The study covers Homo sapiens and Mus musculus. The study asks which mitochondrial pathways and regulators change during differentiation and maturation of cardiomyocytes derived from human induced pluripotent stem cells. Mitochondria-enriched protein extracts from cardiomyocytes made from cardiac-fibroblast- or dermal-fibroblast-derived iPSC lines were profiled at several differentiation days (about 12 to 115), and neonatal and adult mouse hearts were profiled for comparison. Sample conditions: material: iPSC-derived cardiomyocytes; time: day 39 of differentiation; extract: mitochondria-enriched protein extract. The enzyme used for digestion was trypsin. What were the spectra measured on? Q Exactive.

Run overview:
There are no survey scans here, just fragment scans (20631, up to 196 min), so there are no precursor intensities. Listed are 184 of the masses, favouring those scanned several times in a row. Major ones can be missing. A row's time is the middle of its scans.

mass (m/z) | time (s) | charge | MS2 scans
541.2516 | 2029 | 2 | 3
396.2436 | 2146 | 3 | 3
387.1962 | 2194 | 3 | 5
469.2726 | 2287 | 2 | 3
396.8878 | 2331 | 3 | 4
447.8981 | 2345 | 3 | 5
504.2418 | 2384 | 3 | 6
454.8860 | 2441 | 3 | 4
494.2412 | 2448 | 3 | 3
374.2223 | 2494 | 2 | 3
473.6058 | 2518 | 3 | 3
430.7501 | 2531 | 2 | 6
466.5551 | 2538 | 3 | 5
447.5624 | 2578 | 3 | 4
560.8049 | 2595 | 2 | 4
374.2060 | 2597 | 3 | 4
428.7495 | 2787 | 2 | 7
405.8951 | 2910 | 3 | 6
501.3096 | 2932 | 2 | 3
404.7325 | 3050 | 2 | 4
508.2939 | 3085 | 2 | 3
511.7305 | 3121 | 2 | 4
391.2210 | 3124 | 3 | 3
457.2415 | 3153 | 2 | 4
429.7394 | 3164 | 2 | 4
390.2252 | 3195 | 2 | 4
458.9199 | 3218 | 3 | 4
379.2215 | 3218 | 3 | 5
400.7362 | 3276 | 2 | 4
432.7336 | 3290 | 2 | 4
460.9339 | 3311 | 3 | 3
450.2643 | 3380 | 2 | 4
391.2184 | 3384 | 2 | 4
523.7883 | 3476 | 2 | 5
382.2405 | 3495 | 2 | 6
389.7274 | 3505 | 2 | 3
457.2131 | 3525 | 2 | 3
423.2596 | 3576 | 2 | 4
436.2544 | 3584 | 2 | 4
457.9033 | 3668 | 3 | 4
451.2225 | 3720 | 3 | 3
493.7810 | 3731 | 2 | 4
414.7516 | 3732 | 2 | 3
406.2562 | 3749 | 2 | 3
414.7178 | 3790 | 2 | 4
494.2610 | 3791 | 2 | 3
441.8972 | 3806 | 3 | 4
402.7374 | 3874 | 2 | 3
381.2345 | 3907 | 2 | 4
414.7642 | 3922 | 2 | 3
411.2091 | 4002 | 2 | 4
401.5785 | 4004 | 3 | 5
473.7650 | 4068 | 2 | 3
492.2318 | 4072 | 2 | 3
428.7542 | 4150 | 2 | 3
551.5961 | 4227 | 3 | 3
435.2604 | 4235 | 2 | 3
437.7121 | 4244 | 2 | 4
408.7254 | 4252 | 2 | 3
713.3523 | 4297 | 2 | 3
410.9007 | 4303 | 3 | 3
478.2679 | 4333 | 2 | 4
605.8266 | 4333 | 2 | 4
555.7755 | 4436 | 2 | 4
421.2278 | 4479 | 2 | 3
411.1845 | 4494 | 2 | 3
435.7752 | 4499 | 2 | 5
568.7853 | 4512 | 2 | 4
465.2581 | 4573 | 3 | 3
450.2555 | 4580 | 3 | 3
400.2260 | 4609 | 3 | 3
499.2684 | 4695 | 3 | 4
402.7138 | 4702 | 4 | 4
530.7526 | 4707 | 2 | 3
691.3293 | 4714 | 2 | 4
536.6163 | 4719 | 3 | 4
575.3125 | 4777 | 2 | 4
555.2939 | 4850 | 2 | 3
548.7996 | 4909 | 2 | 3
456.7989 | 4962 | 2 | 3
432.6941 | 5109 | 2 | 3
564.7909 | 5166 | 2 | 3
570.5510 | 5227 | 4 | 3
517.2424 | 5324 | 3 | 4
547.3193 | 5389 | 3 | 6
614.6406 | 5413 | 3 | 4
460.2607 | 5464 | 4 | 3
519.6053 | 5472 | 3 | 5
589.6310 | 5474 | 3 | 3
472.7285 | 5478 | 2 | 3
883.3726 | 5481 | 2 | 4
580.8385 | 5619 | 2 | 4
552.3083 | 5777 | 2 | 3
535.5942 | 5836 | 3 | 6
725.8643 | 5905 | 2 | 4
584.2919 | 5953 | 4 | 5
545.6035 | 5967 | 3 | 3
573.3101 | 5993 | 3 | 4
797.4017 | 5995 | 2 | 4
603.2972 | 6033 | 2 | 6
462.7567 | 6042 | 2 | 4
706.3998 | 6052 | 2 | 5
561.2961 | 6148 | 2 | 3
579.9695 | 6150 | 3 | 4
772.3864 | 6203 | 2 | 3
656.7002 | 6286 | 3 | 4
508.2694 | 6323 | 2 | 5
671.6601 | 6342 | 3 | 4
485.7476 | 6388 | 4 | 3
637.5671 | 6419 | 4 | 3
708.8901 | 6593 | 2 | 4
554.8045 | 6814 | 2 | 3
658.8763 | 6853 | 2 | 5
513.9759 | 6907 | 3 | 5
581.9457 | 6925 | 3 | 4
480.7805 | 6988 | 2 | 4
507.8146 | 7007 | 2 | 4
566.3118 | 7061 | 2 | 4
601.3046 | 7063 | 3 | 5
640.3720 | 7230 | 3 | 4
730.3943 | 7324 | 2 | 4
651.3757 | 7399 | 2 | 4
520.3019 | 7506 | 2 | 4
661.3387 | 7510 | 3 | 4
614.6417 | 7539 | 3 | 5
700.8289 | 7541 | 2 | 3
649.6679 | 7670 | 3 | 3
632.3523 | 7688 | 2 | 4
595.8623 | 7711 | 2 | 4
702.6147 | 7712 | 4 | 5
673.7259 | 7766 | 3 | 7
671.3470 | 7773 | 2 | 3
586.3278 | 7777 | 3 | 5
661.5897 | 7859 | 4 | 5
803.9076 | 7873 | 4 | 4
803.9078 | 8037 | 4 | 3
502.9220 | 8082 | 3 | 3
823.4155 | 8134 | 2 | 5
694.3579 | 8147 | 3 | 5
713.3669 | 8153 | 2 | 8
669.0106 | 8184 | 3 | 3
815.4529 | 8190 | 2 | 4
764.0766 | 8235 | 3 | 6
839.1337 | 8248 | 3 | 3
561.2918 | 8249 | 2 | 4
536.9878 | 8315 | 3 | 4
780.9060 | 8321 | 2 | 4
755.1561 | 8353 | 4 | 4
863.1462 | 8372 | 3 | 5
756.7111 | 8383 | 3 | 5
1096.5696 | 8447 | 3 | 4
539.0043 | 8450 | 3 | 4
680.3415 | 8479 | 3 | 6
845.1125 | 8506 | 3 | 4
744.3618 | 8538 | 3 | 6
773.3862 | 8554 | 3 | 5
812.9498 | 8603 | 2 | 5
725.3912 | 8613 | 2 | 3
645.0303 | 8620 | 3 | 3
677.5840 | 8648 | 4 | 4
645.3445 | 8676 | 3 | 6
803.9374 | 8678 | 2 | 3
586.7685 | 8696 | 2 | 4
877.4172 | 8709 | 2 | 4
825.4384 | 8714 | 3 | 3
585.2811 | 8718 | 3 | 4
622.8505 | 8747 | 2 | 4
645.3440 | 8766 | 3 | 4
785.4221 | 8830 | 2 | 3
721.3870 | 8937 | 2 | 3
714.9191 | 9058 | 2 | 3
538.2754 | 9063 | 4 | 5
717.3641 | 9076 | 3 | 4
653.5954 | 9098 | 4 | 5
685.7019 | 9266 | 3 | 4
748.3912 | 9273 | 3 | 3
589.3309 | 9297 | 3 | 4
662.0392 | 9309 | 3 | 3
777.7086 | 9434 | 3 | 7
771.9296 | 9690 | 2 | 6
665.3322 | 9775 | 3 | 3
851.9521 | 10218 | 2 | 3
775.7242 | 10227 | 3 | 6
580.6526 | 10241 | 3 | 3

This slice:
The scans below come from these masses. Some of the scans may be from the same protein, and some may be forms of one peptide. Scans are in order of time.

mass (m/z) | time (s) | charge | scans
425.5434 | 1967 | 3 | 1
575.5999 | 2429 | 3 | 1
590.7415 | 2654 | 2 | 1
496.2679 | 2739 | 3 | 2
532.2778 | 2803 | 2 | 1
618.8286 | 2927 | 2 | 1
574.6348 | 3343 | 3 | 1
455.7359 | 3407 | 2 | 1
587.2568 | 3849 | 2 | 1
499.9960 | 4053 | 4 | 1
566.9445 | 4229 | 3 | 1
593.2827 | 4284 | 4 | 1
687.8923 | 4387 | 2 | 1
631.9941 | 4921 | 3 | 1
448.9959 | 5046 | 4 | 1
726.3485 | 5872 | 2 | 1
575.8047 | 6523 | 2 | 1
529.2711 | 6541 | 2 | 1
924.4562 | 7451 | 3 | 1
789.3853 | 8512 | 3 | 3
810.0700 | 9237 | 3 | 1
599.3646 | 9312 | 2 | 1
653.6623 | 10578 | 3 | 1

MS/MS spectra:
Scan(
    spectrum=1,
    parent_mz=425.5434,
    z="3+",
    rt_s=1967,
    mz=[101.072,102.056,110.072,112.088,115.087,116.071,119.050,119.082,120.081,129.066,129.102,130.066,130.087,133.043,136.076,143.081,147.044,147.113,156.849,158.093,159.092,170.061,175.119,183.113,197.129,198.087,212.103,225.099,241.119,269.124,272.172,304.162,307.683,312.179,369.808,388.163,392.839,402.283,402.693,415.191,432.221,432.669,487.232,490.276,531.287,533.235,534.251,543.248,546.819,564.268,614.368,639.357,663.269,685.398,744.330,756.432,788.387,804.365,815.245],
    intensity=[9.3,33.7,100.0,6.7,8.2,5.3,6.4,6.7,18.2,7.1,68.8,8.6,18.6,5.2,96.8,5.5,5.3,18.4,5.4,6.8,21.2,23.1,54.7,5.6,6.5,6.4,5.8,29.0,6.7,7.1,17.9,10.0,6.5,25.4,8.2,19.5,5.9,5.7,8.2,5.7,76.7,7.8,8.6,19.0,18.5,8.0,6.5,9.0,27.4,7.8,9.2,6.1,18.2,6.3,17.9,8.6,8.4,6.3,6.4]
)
Interpretation: YSHVQEVQER
Conf.: very high, 99%
Competing matches: none close
Peak identities: y(1) (175.119); y(2) (304.162); y(3) (432.221); y(4) (531.287); y(6) (788.387); b(3) (388.163); b(4) (487.232); b(6) (744.330); y(1)-NH3 (158.093); y(3)-NH3 (415.191); int(SH) (225.099); immonium Q (101.072); immonium E (102.056); immonium H (110.072); immonium R-NH3 (112.088); immonium Y (136.076)

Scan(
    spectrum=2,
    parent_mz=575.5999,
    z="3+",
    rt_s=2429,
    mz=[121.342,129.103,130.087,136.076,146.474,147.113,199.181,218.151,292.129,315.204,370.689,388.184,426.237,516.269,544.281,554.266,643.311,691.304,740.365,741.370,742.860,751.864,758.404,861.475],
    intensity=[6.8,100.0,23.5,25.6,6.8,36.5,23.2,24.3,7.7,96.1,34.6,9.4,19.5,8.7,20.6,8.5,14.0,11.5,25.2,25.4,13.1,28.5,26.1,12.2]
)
Interpretation: SGKDGVM[Oxidation]EM[Oxidation]NSIEPAK
Conf.: high, 90%
Competing matches: none close
Peak identities: y(1) (147.113); y(2) (218.151); y(3) (315.204); y(7) (758.404); b(4) (388.184); b(7) (691.304); y(1)-H2O (129.103); y(1)-NH3 (130.087); y(4)-H2O (426.237); p-CH4SO³⁺ (554.266)

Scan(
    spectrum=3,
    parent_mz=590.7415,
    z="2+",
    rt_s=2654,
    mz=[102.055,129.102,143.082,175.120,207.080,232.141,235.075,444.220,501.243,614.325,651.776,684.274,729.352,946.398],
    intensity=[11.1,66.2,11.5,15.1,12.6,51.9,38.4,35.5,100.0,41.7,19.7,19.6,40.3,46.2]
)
Interpretation: M[Oxidation]SGC[Carbamidomethyl]DLGPDGR
Conf.: very high, 99%
Competing matches: none close
Peak identities: y(1) (175.120); y(2) (232.141); y(4) (444.220); y(5) (501.243); y(6) (614.325); y(7) (729.352); y(9) (946.398); b(2) (235.075); a(2) (207.080)

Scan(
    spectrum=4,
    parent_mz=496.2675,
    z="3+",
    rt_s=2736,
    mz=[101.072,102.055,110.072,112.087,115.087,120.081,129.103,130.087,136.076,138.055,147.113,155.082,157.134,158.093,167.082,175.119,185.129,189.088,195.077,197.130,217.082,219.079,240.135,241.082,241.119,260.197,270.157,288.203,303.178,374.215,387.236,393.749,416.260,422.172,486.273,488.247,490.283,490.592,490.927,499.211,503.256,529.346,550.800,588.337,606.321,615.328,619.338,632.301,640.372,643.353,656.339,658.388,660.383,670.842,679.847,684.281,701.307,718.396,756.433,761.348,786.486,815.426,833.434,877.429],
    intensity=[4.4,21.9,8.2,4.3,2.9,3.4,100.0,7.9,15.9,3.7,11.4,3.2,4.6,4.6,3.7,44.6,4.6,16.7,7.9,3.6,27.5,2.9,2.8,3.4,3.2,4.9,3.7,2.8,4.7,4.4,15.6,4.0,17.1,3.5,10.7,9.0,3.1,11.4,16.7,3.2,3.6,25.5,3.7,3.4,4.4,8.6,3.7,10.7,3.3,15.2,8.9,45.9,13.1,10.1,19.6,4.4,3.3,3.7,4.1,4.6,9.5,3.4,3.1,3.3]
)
Interpretation: KEEENAKQ[Deamidated]ILQR
Conf.: very high, 99%
Competing matches: none close
Peak identities: y(1) (175.119); y(2) (303.178); y(3) (416.260); y(4) (529.346); y(5) (658.388); y(6) (786.486); y(6)²⁺ (393.749); y(9)²⁺ (550.800); y(10)²⁺ (615.328); y(11)²⁺ (679.847); b(6) (701.307); y(1)-NH3 (158.093); y(10)-H2O²⁺ (606.321); y(11)-H2O²⁺ (670.842); b(2)-H2O (240.135); b(2)-NH3 (241.119); b(4)-NH3 (499.211); b(6)-NH3 (684.281); p-NH3³⁺ (490.592); immonium Q (101.072); immonium E (102.055); immonium R-NH3 (112.087); p-NH3³⁺ isotope (490.927)

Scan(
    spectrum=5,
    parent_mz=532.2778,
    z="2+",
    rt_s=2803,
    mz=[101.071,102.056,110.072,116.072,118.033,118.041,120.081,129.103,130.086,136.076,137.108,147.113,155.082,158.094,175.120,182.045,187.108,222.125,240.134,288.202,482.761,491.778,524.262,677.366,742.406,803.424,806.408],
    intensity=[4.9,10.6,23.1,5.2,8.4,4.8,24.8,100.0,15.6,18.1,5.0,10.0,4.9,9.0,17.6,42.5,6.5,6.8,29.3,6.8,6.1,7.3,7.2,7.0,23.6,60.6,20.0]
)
Interpretation: KELEM[Oxidation]EIR
Conf.: high, 90%
Competing matches: EKEELM[Oxidation]LR (very low, 5%)
Another sequence also explains some of the peaks.
Peak identities (best match): y(1) (175.120); y(2) (288.202); y(6) (806.408); y(1)-NH3 (158.094); y(6)-CH4SO (742.406); b(2)-H2O (240.134); immonium E (102.056)

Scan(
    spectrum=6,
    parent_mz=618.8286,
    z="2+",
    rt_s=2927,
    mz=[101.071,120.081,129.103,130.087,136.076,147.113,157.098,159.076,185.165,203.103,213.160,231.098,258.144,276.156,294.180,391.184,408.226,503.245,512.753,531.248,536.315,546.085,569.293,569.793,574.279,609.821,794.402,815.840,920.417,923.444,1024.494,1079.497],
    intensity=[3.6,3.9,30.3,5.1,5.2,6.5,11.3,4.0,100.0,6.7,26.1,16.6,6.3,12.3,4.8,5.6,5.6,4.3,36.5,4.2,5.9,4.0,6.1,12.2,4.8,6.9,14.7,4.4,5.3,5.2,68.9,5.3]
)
Interpretation: VITEEEKNFK
Conf.: very high, 99%
Competing matches: none close
Peak identities: y(1) (147.113); y(2) (294.180); y(3) (408.226); y(4) (536.315); y(6) (794.402); y(7) (923.444); y(8) (1024.494); y(8)²⁺ (512.753); y(9)²⁺ (569.293); b(2) (213.160); y(1)-H2O (129.103); y(1)-NH3 (130.087); a(2) (185.165); p-H2O²⁺ (609.821); int(TE-CO) (203.103); int(TE) (231.098); int(EK) (258.144); immonium F (120.081)

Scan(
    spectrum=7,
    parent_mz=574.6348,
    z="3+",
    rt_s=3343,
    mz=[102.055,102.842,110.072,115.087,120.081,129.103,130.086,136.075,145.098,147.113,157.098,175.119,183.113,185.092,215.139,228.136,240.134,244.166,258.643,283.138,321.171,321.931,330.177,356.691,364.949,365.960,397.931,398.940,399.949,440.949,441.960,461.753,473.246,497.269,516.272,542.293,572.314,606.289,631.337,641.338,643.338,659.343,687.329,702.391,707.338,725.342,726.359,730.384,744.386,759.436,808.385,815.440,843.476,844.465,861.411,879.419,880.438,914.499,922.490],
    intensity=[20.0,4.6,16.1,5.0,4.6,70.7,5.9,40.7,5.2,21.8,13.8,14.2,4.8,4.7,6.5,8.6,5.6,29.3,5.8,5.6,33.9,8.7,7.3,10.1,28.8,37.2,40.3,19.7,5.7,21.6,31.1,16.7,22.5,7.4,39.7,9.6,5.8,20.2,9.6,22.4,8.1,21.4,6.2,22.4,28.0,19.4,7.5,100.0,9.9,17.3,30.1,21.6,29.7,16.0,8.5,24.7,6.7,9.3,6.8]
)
Interpretation: RSQTVSAIATTAM[Oxidation]GSPK
Conf.: very high, 99%
Competing matches: none close
Peak identities: y(1) (147.113); y(2) (244.166); y(6) (606.289); y(7) (707.338); y(8) (808.385); y(9) (879.419); b(4) (473.246); b(5) (572.314); b(6) (659.343); b(6)²⁺ (330.177); b(7) (730.384); b(8) (843.476); b(9) (914.499); y(1)-H2O (129.103); y(1)-NH3 (130.086); y(3)-H2O²⁺ (157.098); y(6)-CH4SO (542.293); y(7)-CH4SO (643.338); y(8)-CH4SO (744.386); y(9)-H2O (861.411); b(6)-H2O (641.338); b(6)-H2O²⁺ (321.171); b(7)-H2O²⁺ (356.691); a(7) (702.391); int(SP) (185.092)

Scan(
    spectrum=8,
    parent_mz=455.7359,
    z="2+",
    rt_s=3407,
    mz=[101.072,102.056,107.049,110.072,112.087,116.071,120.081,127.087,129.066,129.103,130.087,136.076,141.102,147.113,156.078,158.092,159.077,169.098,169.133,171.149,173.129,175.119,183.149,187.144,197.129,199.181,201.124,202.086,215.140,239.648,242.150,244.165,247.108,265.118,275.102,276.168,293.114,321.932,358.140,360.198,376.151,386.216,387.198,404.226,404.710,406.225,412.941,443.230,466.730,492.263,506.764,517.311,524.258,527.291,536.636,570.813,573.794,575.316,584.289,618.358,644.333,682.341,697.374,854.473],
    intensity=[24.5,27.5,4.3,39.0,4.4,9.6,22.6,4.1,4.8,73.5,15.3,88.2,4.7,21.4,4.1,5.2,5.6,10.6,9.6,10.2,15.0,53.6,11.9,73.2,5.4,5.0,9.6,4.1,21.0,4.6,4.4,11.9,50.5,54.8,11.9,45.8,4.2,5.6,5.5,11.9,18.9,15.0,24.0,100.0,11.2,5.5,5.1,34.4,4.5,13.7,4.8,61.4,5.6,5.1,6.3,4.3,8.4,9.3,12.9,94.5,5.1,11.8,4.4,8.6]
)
Interpretation: EYTLQTR
Conf.: very high, 99%
Competing matches: none close
Peak identities: y(1) (175.119); y(2) (276.168); y(3) (404.226); y(4) (517.311); y(5) (618.358); b(2) (293.114); y(1)-NH3 (158.092); y(3)-H2O (386.216); y(3)-NH3 (387.198); b(2)-H2O (275.102); b(3)-H2O (376.151); a(1) (102.056); a(2) (265.118); int(TL-CO) (187.144); int(TL-H2O) (197.129); int(TL) (215.140); int(LQ) (242.150); immonium Q (101.072); immonium R-NH3 (112.087); immonium Y (136.076)

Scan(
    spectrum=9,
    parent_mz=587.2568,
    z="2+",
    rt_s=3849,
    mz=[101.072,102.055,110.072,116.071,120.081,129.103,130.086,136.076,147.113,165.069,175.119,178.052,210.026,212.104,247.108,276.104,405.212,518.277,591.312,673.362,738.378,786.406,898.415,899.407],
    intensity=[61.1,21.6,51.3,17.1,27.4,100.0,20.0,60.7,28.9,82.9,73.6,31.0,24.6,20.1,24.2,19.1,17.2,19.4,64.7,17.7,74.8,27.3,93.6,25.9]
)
Interpretation: M[Oxidation]QC[Carbamidomethyl]FSVTER
Conf.: very high, 99%
Competing matches: none close
Peak identities: y(1) (175.119); y(3) (405.212); y(5) (591.312); y(6) (738.378); y(7) (898.415); b(2) (276.104); b(2)-CH4SO (212.104); immonium Q (101.072); immonium E (102.055); immonium F (120.081)

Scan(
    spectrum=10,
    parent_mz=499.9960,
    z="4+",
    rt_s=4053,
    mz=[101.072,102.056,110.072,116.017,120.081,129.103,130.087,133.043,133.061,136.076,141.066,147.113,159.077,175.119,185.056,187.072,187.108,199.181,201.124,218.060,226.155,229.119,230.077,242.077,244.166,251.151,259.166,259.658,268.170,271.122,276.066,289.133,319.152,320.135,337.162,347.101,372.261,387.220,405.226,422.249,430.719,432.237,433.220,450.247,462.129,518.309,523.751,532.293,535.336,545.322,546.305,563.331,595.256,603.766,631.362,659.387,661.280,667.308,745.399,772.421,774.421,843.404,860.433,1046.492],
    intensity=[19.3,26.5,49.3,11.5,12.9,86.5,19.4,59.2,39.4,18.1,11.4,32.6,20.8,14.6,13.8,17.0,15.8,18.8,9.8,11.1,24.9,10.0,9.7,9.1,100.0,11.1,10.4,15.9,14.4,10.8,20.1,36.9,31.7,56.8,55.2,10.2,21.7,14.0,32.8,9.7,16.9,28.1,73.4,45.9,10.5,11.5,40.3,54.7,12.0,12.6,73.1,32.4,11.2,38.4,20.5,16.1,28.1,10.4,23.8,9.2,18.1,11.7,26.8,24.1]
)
Interpretation: QAHILLDC[Carbamidomethyl]GEDNVC[Carbamidomethyl]KPK
Conf.: very high, 99%
Competing matches: none close
Peak identities: y(1) (147.113); y(2) (244.166); y(3) (372.261); y(4) (532.293); y(5) (631.362); y(6) (745.399); y(7) (860.433); y(7)²⁺ (430.719); y(9) (1046.492); y(9)²⁺ (523.751); y(10)²⁺ (603.766); y(11)²⁺ (661.280); b(3) (337.162); b(4) (450.247); b(5) (563.331); y(1)-H2O (129.103); y(1)-NH3 (130.087); y(2)-H2O (226.155); y(7)-NH3 (843.404); y(10)-NH3²⁺ (595.256); b(3)-H2O (319.152); b(3)-NH3 (320.135); b(4)-H2O (432.237); b(4)-NH3 (433.220); b(5)-H2O (545.322); b(5)-NH3 (546.305); b(6)-NH3 (659.387); b(7)-NH3 (774.421); b(7)-H2O²⁺ (387.220); a(1) (101.072); a(4) (422.249); a(5) (535.336); int(GE-CO) (159.077); int(GE) (187.072); int(LD-CO) (201.124); int(C[Carbamidomethyl]G) (218.060); int(LD) (229.119); int(DN) (230.077); int(HI) (251.151); int(DC[Carbamidomethyl]) (276.066); int(C[Carbamidomethyl]K) (289.133); int(C[Carbamidomethyl]GE) (347.101); int(DC[Carbamidomethyl]GE) (462.129); immonium E (102.056); immonium H (110.072); immonium C(cam) (133.043)

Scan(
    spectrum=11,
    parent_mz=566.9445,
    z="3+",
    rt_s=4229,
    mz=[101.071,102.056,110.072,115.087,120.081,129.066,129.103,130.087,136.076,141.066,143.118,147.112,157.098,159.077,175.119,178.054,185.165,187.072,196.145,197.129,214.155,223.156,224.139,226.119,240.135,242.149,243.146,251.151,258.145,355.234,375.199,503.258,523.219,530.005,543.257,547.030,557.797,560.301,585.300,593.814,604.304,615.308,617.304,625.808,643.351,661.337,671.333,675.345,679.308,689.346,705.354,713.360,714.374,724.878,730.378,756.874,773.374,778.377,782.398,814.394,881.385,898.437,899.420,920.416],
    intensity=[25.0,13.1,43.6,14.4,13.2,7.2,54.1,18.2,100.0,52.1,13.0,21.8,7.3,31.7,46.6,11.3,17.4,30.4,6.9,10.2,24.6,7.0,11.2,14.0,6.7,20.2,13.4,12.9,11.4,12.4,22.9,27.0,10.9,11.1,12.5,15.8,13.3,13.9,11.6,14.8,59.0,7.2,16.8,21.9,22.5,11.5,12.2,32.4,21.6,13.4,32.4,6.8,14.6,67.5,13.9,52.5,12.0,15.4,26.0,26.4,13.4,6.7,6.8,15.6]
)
Interpretation: ADYVREM[Oxidation]LTTQAER
Conf.: very high, 99%
Competing matches: none close
Peak identities: y(1) (175.119); y(3) (375.199); y(4) (503.258); y(5) (604.304); y(6) (705.354); y(10)²⁺ (625.808); y(11)²⁺ (675.345); y(12)²⁺ (756.874); y(13)²⁺ (814.394); b(2) (187.072); b(7) (881.385); y(10)-CH4SO²⁺ (593.814); y(10)-NH3²⁺ (617.304); y(11)-CH4SO²⁺ (643.351); y(12)-CH4SO²⁺ (724.878); y(13)-CH4SO²⁺ (782.398); a(2) (159.077); immonium Q (101.071); immonium E (102.056); immonium Y (136.076)

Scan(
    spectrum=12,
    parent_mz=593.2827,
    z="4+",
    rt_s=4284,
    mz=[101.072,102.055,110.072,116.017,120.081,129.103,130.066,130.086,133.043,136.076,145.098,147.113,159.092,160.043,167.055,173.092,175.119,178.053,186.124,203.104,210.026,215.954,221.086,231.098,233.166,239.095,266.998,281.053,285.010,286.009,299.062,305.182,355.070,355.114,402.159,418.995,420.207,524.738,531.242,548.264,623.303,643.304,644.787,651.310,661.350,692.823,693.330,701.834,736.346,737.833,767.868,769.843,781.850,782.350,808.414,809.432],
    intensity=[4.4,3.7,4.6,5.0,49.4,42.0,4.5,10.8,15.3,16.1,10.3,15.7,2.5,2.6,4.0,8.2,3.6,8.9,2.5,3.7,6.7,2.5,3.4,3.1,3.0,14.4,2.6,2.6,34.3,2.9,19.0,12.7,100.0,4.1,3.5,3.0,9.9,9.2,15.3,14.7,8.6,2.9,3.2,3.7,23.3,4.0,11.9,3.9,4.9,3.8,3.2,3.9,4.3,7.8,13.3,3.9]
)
Interpretation: TEM[Oxidation]KQEREPVGTC[Carbamidomethyl]FLQDGTK
Conf.: very high, 99%
Competing matches: none close
Peak identities: y(1) (147.113); y(3) (305.182); y(4) (420.207); y(5) (548.264); y(6) (661.350); y(7) (808.414); b(2) (231.098); b(8)²⁺ (524.738); b(11)²⁺ (651.310); b(12)²⁺ (701.834); b(13)²⁺ (781.850); y(1)-H2O (129.103); y(1)-NH3 (130.086); y(5)-NH3 (531.242); b(12)-H2O²⁺ (692.823); a(2) (203.104); int(QDGT) (402.159); immonium Q (101.072); immonium E (102.055); immonium F (120.081); immonium C(cam) (133.043); b(13)²⁺ isotope (782.350)

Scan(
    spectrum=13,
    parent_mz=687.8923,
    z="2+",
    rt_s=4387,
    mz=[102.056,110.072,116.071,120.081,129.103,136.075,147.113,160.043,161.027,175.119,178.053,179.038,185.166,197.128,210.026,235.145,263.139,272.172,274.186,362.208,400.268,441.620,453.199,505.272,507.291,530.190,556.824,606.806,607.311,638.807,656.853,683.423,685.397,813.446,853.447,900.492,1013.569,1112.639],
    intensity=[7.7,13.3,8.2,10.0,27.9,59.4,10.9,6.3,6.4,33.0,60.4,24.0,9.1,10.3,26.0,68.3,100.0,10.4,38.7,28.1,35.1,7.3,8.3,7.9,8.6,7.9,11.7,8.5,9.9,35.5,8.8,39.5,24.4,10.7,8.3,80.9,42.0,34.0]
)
Interpretation: YVVISQGLDKPR
Conf.: very high, 99%
Competing matches: none close
Peak identities: y(1) (175.119); y(2) (272.172); y(3) (400.268); y(6) (685.397); y(7) (813.446); y(8) (900.492); y(9) (1013.569); y(9)²⁺ (507.291); y(10) (1112.639); y(10)²⁺ (556.824); b(2) (263.139); b(3) (362.208); a(2) (235.145); immonium Y (136.075)

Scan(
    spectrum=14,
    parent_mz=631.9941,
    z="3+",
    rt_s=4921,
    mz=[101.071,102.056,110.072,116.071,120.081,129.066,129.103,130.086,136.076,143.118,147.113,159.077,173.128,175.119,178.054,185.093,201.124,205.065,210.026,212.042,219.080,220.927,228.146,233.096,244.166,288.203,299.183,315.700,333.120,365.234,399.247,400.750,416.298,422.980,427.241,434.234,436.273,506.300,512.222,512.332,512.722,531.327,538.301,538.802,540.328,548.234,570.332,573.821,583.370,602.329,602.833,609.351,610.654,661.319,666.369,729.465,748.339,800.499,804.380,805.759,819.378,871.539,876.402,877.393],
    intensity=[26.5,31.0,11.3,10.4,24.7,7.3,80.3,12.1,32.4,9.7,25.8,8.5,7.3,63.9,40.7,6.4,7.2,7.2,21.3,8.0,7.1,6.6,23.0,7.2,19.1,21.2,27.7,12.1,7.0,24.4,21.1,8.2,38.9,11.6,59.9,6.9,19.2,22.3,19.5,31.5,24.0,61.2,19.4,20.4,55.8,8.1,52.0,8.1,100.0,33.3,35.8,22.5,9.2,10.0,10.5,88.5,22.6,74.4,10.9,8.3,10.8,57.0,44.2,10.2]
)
Interpretation: RAAQLC[Trioxidation]GAGM[Oxidation]AAVVDKIR
Conf.: high, 90%
Competing matches: none close
Peak identities: y(1) (175.119); y(2) (288.203); y(3) (416.298); y(4) (531.327); y(5)²⁺ (315.700); y(6) (729.465); y(6)²⁺ (365.234); y(7) (800.499); y(7)²⁺ (400.750); y(8) (871.539); y(8)²⁺ (436.273); y(10)²⁺ (538.301); y(11)²⁺ (573.821); y(12)²⁺ (602.329); b(2) (228.146); b(3) (299.183); b(4) (427.241); b(5) (540.328); b(7) (748.339); b(8) (819.378); b(9) (876.402); b(10)²⁺ (512.222); y(10)-CH4SO²⁺ (506.300); y(12)-CH4SO²⁺ (570.332); a(4) (399.247); a(5) (512.332); int(GA) (129.066); int(GM[Oxidation]) (205.065); int(M[Oxidation]A) (219.080); immonium Q (101.071); b(10)²⁺ isotope (512.722); y(10)²⁺ isotope (538.802); y(12)²⁺ isotope (602.833)

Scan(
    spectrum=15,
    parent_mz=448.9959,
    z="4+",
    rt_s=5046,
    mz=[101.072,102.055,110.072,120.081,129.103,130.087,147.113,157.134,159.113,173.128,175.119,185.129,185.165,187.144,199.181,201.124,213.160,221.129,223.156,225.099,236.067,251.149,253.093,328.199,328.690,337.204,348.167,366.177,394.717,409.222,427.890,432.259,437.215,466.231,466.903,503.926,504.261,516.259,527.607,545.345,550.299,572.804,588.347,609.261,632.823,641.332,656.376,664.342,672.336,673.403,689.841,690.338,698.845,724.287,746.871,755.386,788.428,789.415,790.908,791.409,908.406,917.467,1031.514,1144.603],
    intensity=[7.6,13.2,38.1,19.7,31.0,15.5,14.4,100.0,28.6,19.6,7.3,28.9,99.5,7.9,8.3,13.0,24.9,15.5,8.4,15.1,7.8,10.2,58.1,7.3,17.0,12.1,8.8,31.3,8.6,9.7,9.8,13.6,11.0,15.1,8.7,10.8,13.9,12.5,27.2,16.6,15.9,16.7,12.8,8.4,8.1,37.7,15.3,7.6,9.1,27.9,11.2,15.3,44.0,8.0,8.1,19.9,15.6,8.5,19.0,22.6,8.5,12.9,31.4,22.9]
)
Interpretation: VLAIDHLNEDQLREK
Conf.: very high, 99%
Competing matches: none close
Peak identities: y(1) (147.113); y(3) (432.259); y(4) (545.345); y(5) (673.403); y(5)²⁺ (337.204); y(6) (788.428); y(6)²⁺ (394.717); y(7) (917.467); y(8) (1031.514); y(8)²⁺ (516.259); y(9) (1144.603); y(9)²⁺ (572.804); y(10)²⁺ (641.332); y(10)³⁺ (427.890); y(11)²⁺ (698.845); y(11)³⁺ (466.231); y(12)²⁺ (755.386); y(12)³⁺ (503.926); y(13)²⁺ (790.908); y(13)³⁺ (527.607); b(2) (213.160); y(1)-H2O (129.103); y(1)-NH3 (130.087); y(5)-NH3 (656.376); y(5)-H2O²⁺ (328.199); y(5)-NH3²⁺ (328.690); y(10)-NH3²⁺ (632.823); y(11)-H2O²⁺ (689.841); y(11)-NH3²⁺ (690.338); y(12)-NH3²⁺ (746.871); a(2) (185.165); int(LA-CO) (157.134); int(LA) (185.129); int(HL-CO) (223.156); int(DH-CO) (225.099); int(HL) (251.149); int(DH) (253.093); int(IDH) (366.177); int(AIDH) (437.215); immonium Q (101.072); immonium E (102.055); immonium H (110.072); y(12)³⁺ isotope (504.261); y(13)²⁺ isotope (791.409)

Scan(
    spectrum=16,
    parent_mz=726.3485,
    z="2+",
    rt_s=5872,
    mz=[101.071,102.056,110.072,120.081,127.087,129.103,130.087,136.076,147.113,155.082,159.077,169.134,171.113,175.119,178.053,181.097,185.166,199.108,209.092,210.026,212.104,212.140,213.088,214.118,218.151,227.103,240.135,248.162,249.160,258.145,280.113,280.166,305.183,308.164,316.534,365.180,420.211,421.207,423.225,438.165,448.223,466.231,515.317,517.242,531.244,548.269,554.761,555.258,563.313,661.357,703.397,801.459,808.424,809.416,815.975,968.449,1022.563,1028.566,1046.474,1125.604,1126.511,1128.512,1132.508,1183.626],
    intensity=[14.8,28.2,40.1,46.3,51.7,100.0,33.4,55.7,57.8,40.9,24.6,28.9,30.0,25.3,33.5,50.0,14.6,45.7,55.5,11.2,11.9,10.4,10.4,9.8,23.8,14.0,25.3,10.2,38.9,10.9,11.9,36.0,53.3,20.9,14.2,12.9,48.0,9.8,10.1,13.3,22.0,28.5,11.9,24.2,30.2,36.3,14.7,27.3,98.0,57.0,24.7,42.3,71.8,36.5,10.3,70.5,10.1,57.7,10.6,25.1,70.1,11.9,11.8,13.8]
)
Relative to scan 12, the neutral mass is about 918.42 Da lighter. Shared peaks include scan 12's y(1), y(3), y(4), y(5), y(6) and y(7).
Interpretation: EPVGTC[Carbamidomethyl]FLQDGTK
Conf.: very high, 99%
Competing matches: none close
Peak identities: y(1) (147.113); y(2) (248.162); y(3) (305.183); y(4) (420.211); y(5) (548.269); y(6) (661.357); y(7) (808.424); y(8) (968.449); y(10) (1126.511); b(2) (227.103); y(1)-H2O (129.103); y(1)-NH3 (130.087); y(5)-NH3 (531.244); y(10)-H2O²⁺ (554.761); y(10)-NH3²⁺ (555.258); b(2)-H2O (209.092); b(3)-H2O (308.164); b(4)-H2O (365.180); b(5)-H2O (466.231); a(1) (102.056); a(2) (199.108); int(GT) (159.077); int(VGT-H2O) (240.135); int(VGT) (258.145); immonium Q (101.071); immonium F (120.081)

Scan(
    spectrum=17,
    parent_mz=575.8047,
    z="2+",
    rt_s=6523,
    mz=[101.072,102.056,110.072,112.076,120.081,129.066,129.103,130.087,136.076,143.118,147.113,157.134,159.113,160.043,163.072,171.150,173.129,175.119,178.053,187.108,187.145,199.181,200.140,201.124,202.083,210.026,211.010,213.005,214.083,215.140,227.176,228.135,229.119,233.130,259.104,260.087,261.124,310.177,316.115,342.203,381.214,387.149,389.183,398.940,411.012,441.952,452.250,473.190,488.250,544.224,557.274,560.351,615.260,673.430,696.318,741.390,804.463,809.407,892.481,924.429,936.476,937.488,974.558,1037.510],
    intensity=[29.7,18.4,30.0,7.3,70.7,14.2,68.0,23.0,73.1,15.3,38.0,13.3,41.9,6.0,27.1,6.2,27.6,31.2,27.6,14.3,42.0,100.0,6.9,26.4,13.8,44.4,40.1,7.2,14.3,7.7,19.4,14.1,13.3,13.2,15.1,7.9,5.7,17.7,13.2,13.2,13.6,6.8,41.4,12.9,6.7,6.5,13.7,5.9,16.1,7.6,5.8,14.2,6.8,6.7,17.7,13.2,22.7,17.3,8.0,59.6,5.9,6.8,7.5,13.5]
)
Interpretation: LLDLDEAAYK
Conf.: very high, 99%
Competing matches: none close
Peak identities: y(1) (147.113); y(2) (310.177); y(3) (381.214); y(4) (452.250); y(6) (696.318); y(7) (809.407); y(8) (924.429); y(9) (1037.510); b(2) (227.176); b(3) (342.203); y(1)-H2O (129.103); y(1)-NH3 (130.087); a(2) (199.181); int(DEA) (316.115); int(DEAA) (387.149); int(DLDE) (473.190); immonium E (102.056); immonium Y (136.076)

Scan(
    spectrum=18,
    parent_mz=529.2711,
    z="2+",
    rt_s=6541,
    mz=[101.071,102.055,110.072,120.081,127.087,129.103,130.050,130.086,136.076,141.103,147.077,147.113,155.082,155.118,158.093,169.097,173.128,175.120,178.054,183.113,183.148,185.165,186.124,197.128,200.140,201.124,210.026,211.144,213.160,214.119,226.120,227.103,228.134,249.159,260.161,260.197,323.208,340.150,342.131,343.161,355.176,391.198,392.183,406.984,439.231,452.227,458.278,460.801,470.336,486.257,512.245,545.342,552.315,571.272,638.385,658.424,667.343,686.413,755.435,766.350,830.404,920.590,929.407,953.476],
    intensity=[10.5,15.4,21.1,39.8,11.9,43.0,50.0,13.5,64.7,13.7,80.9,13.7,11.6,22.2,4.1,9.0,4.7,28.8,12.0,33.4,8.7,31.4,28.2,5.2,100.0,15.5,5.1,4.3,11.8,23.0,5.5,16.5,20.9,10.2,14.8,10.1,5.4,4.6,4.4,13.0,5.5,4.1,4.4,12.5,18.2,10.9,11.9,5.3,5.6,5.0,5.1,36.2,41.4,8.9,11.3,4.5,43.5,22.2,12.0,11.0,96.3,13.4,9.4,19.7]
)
Interpretation: NLYDLYTR
Conf.: very high, 99%
Competing matches: none close
Peak identities: y(1) (175.120); y(3) (439.231); y(4) (552.315); y(5) (667.343); y(6) (830.404); b(2) (228.134); b(3) (391.198); y(1)-NH3 (158.093); a(2) (200.140); int(LYD) (392.183); immonium Y (136.076)
Likely interfering peptide: SAIDHAGNYIGISLR (3+, m/z 529.62): y(5) (545.342); y(6) (658.424); b(8) (766.350); b(9) (929.407)

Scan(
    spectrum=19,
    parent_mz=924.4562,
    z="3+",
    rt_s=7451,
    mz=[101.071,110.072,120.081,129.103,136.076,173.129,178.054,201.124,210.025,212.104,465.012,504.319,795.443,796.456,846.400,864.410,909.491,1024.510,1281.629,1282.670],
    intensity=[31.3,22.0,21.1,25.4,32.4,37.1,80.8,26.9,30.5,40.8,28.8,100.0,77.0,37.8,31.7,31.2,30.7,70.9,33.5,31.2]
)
Interpretation: VTPNGYTLDQC[Carbamidomethyl]IQTGVDNPGHPFIK
Conf.: low, 60%
Competing matches: none close
Peak identities: y(4) (504.319); y(7) (795.443); y(8) (909.491); y(9) (1024.510); b(2) (201.124); y(1)-H2O (129.103); a(2) (173.129); int(PN) (212.104); immonium Q (101.071); immonium H (110.072); immonium F (120.081); immonium Y (136.076)

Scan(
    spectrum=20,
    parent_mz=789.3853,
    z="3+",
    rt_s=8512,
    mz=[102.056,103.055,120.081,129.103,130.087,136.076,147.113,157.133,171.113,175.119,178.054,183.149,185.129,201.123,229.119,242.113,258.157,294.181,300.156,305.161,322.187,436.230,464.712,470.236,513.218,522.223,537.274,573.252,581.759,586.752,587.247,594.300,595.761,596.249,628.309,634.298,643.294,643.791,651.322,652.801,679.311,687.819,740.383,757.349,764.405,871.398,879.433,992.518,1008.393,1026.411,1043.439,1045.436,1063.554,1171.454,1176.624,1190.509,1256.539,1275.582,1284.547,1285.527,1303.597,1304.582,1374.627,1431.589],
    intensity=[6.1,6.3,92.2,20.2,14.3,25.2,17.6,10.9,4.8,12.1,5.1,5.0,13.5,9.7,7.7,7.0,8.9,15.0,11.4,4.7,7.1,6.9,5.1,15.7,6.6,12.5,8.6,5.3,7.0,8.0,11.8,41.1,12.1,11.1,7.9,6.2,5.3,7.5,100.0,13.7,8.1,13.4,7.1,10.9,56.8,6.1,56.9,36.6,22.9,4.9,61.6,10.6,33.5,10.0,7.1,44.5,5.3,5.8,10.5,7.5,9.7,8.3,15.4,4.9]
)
Interpretation: RTPDGTENGDFLALDLGGTNFR
Conf.: very high, 99%
Competing matches: none close
Peak identities: y(1) (175.119); y(2) (322.187); y(3) (436.230); y(4) (537.274); y(5) (594.300); y(6) (651.322); y(7) (764.405); y(8) (879.433); y(9) (992.518); y(10) (1063.554); b(2) (258.157); b(4) (470.236); b(6) (628.309); b(7) (757.349); b(8) (871.398); b(9)²⁺ (464.712); b(10) (1043.439); b(10)²⁺ (522.223); b(11) (1190.509); b(11)²⁺ (595.761); b(12) (1303.597); b(13) (1374.627); b(13)²⁺ (687.819); y(2)-NH3 (305.161); y(6)-NH3 (634.298); b(10)-NH3 (1026.411); b(10)-H2O²⁺ (513.218); b(11)-H2O²⁺ (586.752); b(11)-NH3²⁺ (587.247); b(12)-H2O²⁺ (643.294); b(12)-NH3²⁺ (643.791); b(13)-NH3²⁺ (679.311); int(LA-CO) (157.133); int(LG) (171.113); int(LA) (185.129); int(LD-CO) (201.123); int(LD) (229.119); int(ALD) (300.156); immonium E (102.056); immonium F (120.081)

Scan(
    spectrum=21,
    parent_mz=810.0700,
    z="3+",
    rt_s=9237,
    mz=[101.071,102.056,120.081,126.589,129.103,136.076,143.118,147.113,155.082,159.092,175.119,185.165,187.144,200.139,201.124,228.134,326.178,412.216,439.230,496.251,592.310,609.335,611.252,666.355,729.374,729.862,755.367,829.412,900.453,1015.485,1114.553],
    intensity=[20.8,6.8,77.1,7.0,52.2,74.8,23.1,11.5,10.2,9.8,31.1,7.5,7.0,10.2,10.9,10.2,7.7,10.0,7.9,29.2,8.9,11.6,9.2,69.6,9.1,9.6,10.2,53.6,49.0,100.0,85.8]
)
Interpretation: TNKFTYGFQNIVDAYGIGTYR
Conf.: very high, 99%
Competing matches: none close
Peak identities: y(1) (175.119); y(3) (439.230); y(4) (496.251); y(5) (609.335); y(6) (666.355); y(7) (829.412); y(8) (900.453); y(9) (1015.485); y(10) (1114.553); b(5) (592.310); b(6) (755.367); b(3)-H2O (326.178); int(NI-CO) (200.139); int(NI) (228.134); immonium Q (101.071); immonium F (120.081); immonium Y (136.076)

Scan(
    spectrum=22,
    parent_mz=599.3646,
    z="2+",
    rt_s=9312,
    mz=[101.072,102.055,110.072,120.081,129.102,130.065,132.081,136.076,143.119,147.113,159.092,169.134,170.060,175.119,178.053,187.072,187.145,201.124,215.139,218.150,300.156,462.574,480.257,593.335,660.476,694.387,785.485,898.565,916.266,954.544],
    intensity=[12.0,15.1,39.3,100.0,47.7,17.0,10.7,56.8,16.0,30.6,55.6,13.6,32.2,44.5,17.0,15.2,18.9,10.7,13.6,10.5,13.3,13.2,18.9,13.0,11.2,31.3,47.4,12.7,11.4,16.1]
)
Interpretation: EGLLGLQNLLK
Conf.: moderate, 80%
Competing matches: none close
Peak identities: y(1) (147.113); y(7) (785.485); b(2) (187.072); b(3) (300.156); y(1)-H2O (129.102); a(1) (102.055); immonium Q (101.072)

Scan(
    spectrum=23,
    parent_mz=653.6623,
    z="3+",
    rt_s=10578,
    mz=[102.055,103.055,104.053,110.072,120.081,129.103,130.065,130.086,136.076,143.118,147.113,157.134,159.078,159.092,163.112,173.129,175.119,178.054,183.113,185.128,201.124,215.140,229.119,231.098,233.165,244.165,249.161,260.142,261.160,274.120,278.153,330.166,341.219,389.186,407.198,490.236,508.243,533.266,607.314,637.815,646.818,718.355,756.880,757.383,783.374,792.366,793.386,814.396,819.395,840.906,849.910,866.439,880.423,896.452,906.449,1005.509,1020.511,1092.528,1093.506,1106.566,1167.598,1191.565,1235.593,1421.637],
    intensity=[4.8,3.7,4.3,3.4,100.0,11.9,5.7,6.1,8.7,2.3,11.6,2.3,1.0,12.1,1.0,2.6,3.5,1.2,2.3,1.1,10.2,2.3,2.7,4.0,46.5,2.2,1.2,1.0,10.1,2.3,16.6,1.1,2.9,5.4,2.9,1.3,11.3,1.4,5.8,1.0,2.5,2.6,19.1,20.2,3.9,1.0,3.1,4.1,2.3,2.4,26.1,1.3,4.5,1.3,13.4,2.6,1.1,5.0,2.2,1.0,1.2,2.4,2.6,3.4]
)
Interpretation: FLADFRDLTSWVTEMK
Conf.: very high, 99%
Competing matches: none close
Peak identities: y(1) (147.113); y(2) (278.153); y(3) (407.198); y(4) (508.243); y(5) (607.314); y(6) (793.386); y(7) (880.423); y(12)²⁺ (756.880); y(13)²⁺ (814.396); y(14)²⁺ (849.910); y(15)²⁺ (906.449); b(2) (261.160); y(1)-H2O (129.103); y(1)-NH3 (130.086); y(2)-H2O (260.142); y(3)-H2O (389.186); y(4)-H2O (490.236); y(10)-H2O (1191.565); y(14)-H2O²⁺ (840.906); a(2) (233.165); int(LA-CO) (157.134); int(VT-CO) (173.129); int(VT-H2O) (183.113); int(LA) (185.128); int(VT) (201.124); int(LT) (215.140); int(DL) (229.119); int(TE) (231.098); int(SW) (274.120); int(DLT) (330.166); immonium E (102.055); immonium M (104.053); immonium F (120.081); immonium W (159.092); y(12)²⁺ isotope (757.383)

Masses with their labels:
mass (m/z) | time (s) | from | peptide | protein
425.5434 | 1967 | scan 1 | YSHVQEVQER | USP9X (or a close relative)
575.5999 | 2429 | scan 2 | SGKDGVM[Oxidation]EM[Oxidation]NSIEPAK | SLC2A3
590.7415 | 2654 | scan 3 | M[Oxidation]SGC[Carbamidomethyl]DLGPDGR | HLA-C
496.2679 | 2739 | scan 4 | KEEENAKQ[Deamidated]ILQR | SLC2A3
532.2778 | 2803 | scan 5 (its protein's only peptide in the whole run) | KELEM[Oxidation]EIR | Iqca1 (rests on one peptide)
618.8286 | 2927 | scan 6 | VITEEEKNFK | RPL13
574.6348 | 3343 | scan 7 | RSQTVSAIATTAM[Oxidation]GSPK | TNC
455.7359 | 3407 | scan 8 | EYTLQTR | LARS2
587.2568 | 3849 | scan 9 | M[Oxidation]QC[Carbamidomethyl]FSVTER | GAS6
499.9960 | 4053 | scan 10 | QAHILLDC[Carbamidomethyl]GEDNVC[Carbamidomethyl]KPK | ITGAV
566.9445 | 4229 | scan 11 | ADYVREM[Oxidation]LTTQAER | MYL2
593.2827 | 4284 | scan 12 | TEM[Oxidation]KQEREPVGTC[Carbamidomethyl]FLQDGTK | ITGAV
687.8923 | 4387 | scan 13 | YVVISQGLDKPR | LRP1
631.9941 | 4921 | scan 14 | RAAQLC[Trioxidation]GAGM[Oxidation]AAVVDKIR | HK1 (or a close relative)
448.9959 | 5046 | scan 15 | VLAIDHLNEDQLREK | TNNT2
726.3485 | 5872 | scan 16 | EPVGTC[Carbamidomethyl]FLQDGTK | ITGAV
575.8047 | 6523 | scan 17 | LLDLDEAAYK | GAS6
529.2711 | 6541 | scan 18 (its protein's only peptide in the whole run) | NLYDLYTR | EXOC5 (rests on one peptide)
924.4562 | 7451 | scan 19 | VTPNGYTLDQC[Carbamidomethyl]IQTGVDNPGHPFIK (uncertain) | CKMT2, if the peptide is right
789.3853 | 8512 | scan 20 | RTPDGTENGDFLALDLGGTNFR | HK1
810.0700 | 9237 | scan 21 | TNKFTYGFQNIVDAYGIGTYR | ATP6V0A1
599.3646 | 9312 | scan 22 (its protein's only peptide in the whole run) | EGLLGLQNLLK (uncertain) | CLASP1 (or a close relative), if the peptide is right (rests on one peptide)
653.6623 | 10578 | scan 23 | FLADFRDLTSWVTEMK | SPTAN1

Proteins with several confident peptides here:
- Scans 2 and 4: 2 peptides of Solute carrier family 2, facilitated glucose transporter member 3 (SLC2A3, P11169). These scans cover residues 217-228 and 475-490 of its 496 residues.
- Scans 9 and 17: 2 peptides of Growth arrest-specific protein 6 (GAS6, Q14393). These scans cover residues 468-476 and 652-661 of its 678 residues.
- Scans 10, 12 and 16: 3 peptides of Integrin alpha-V (ITGAV, P06756). These scans cover residues 146-165 and 619-635 of its 1048 residues.
- Scans 14 and 20: 2 peptides of Hexokinase-1 (HK1, P19367). These scans cover residues 518-539 and 829-846 of its 917 residues. 1 of the peptides could also come from a close relative.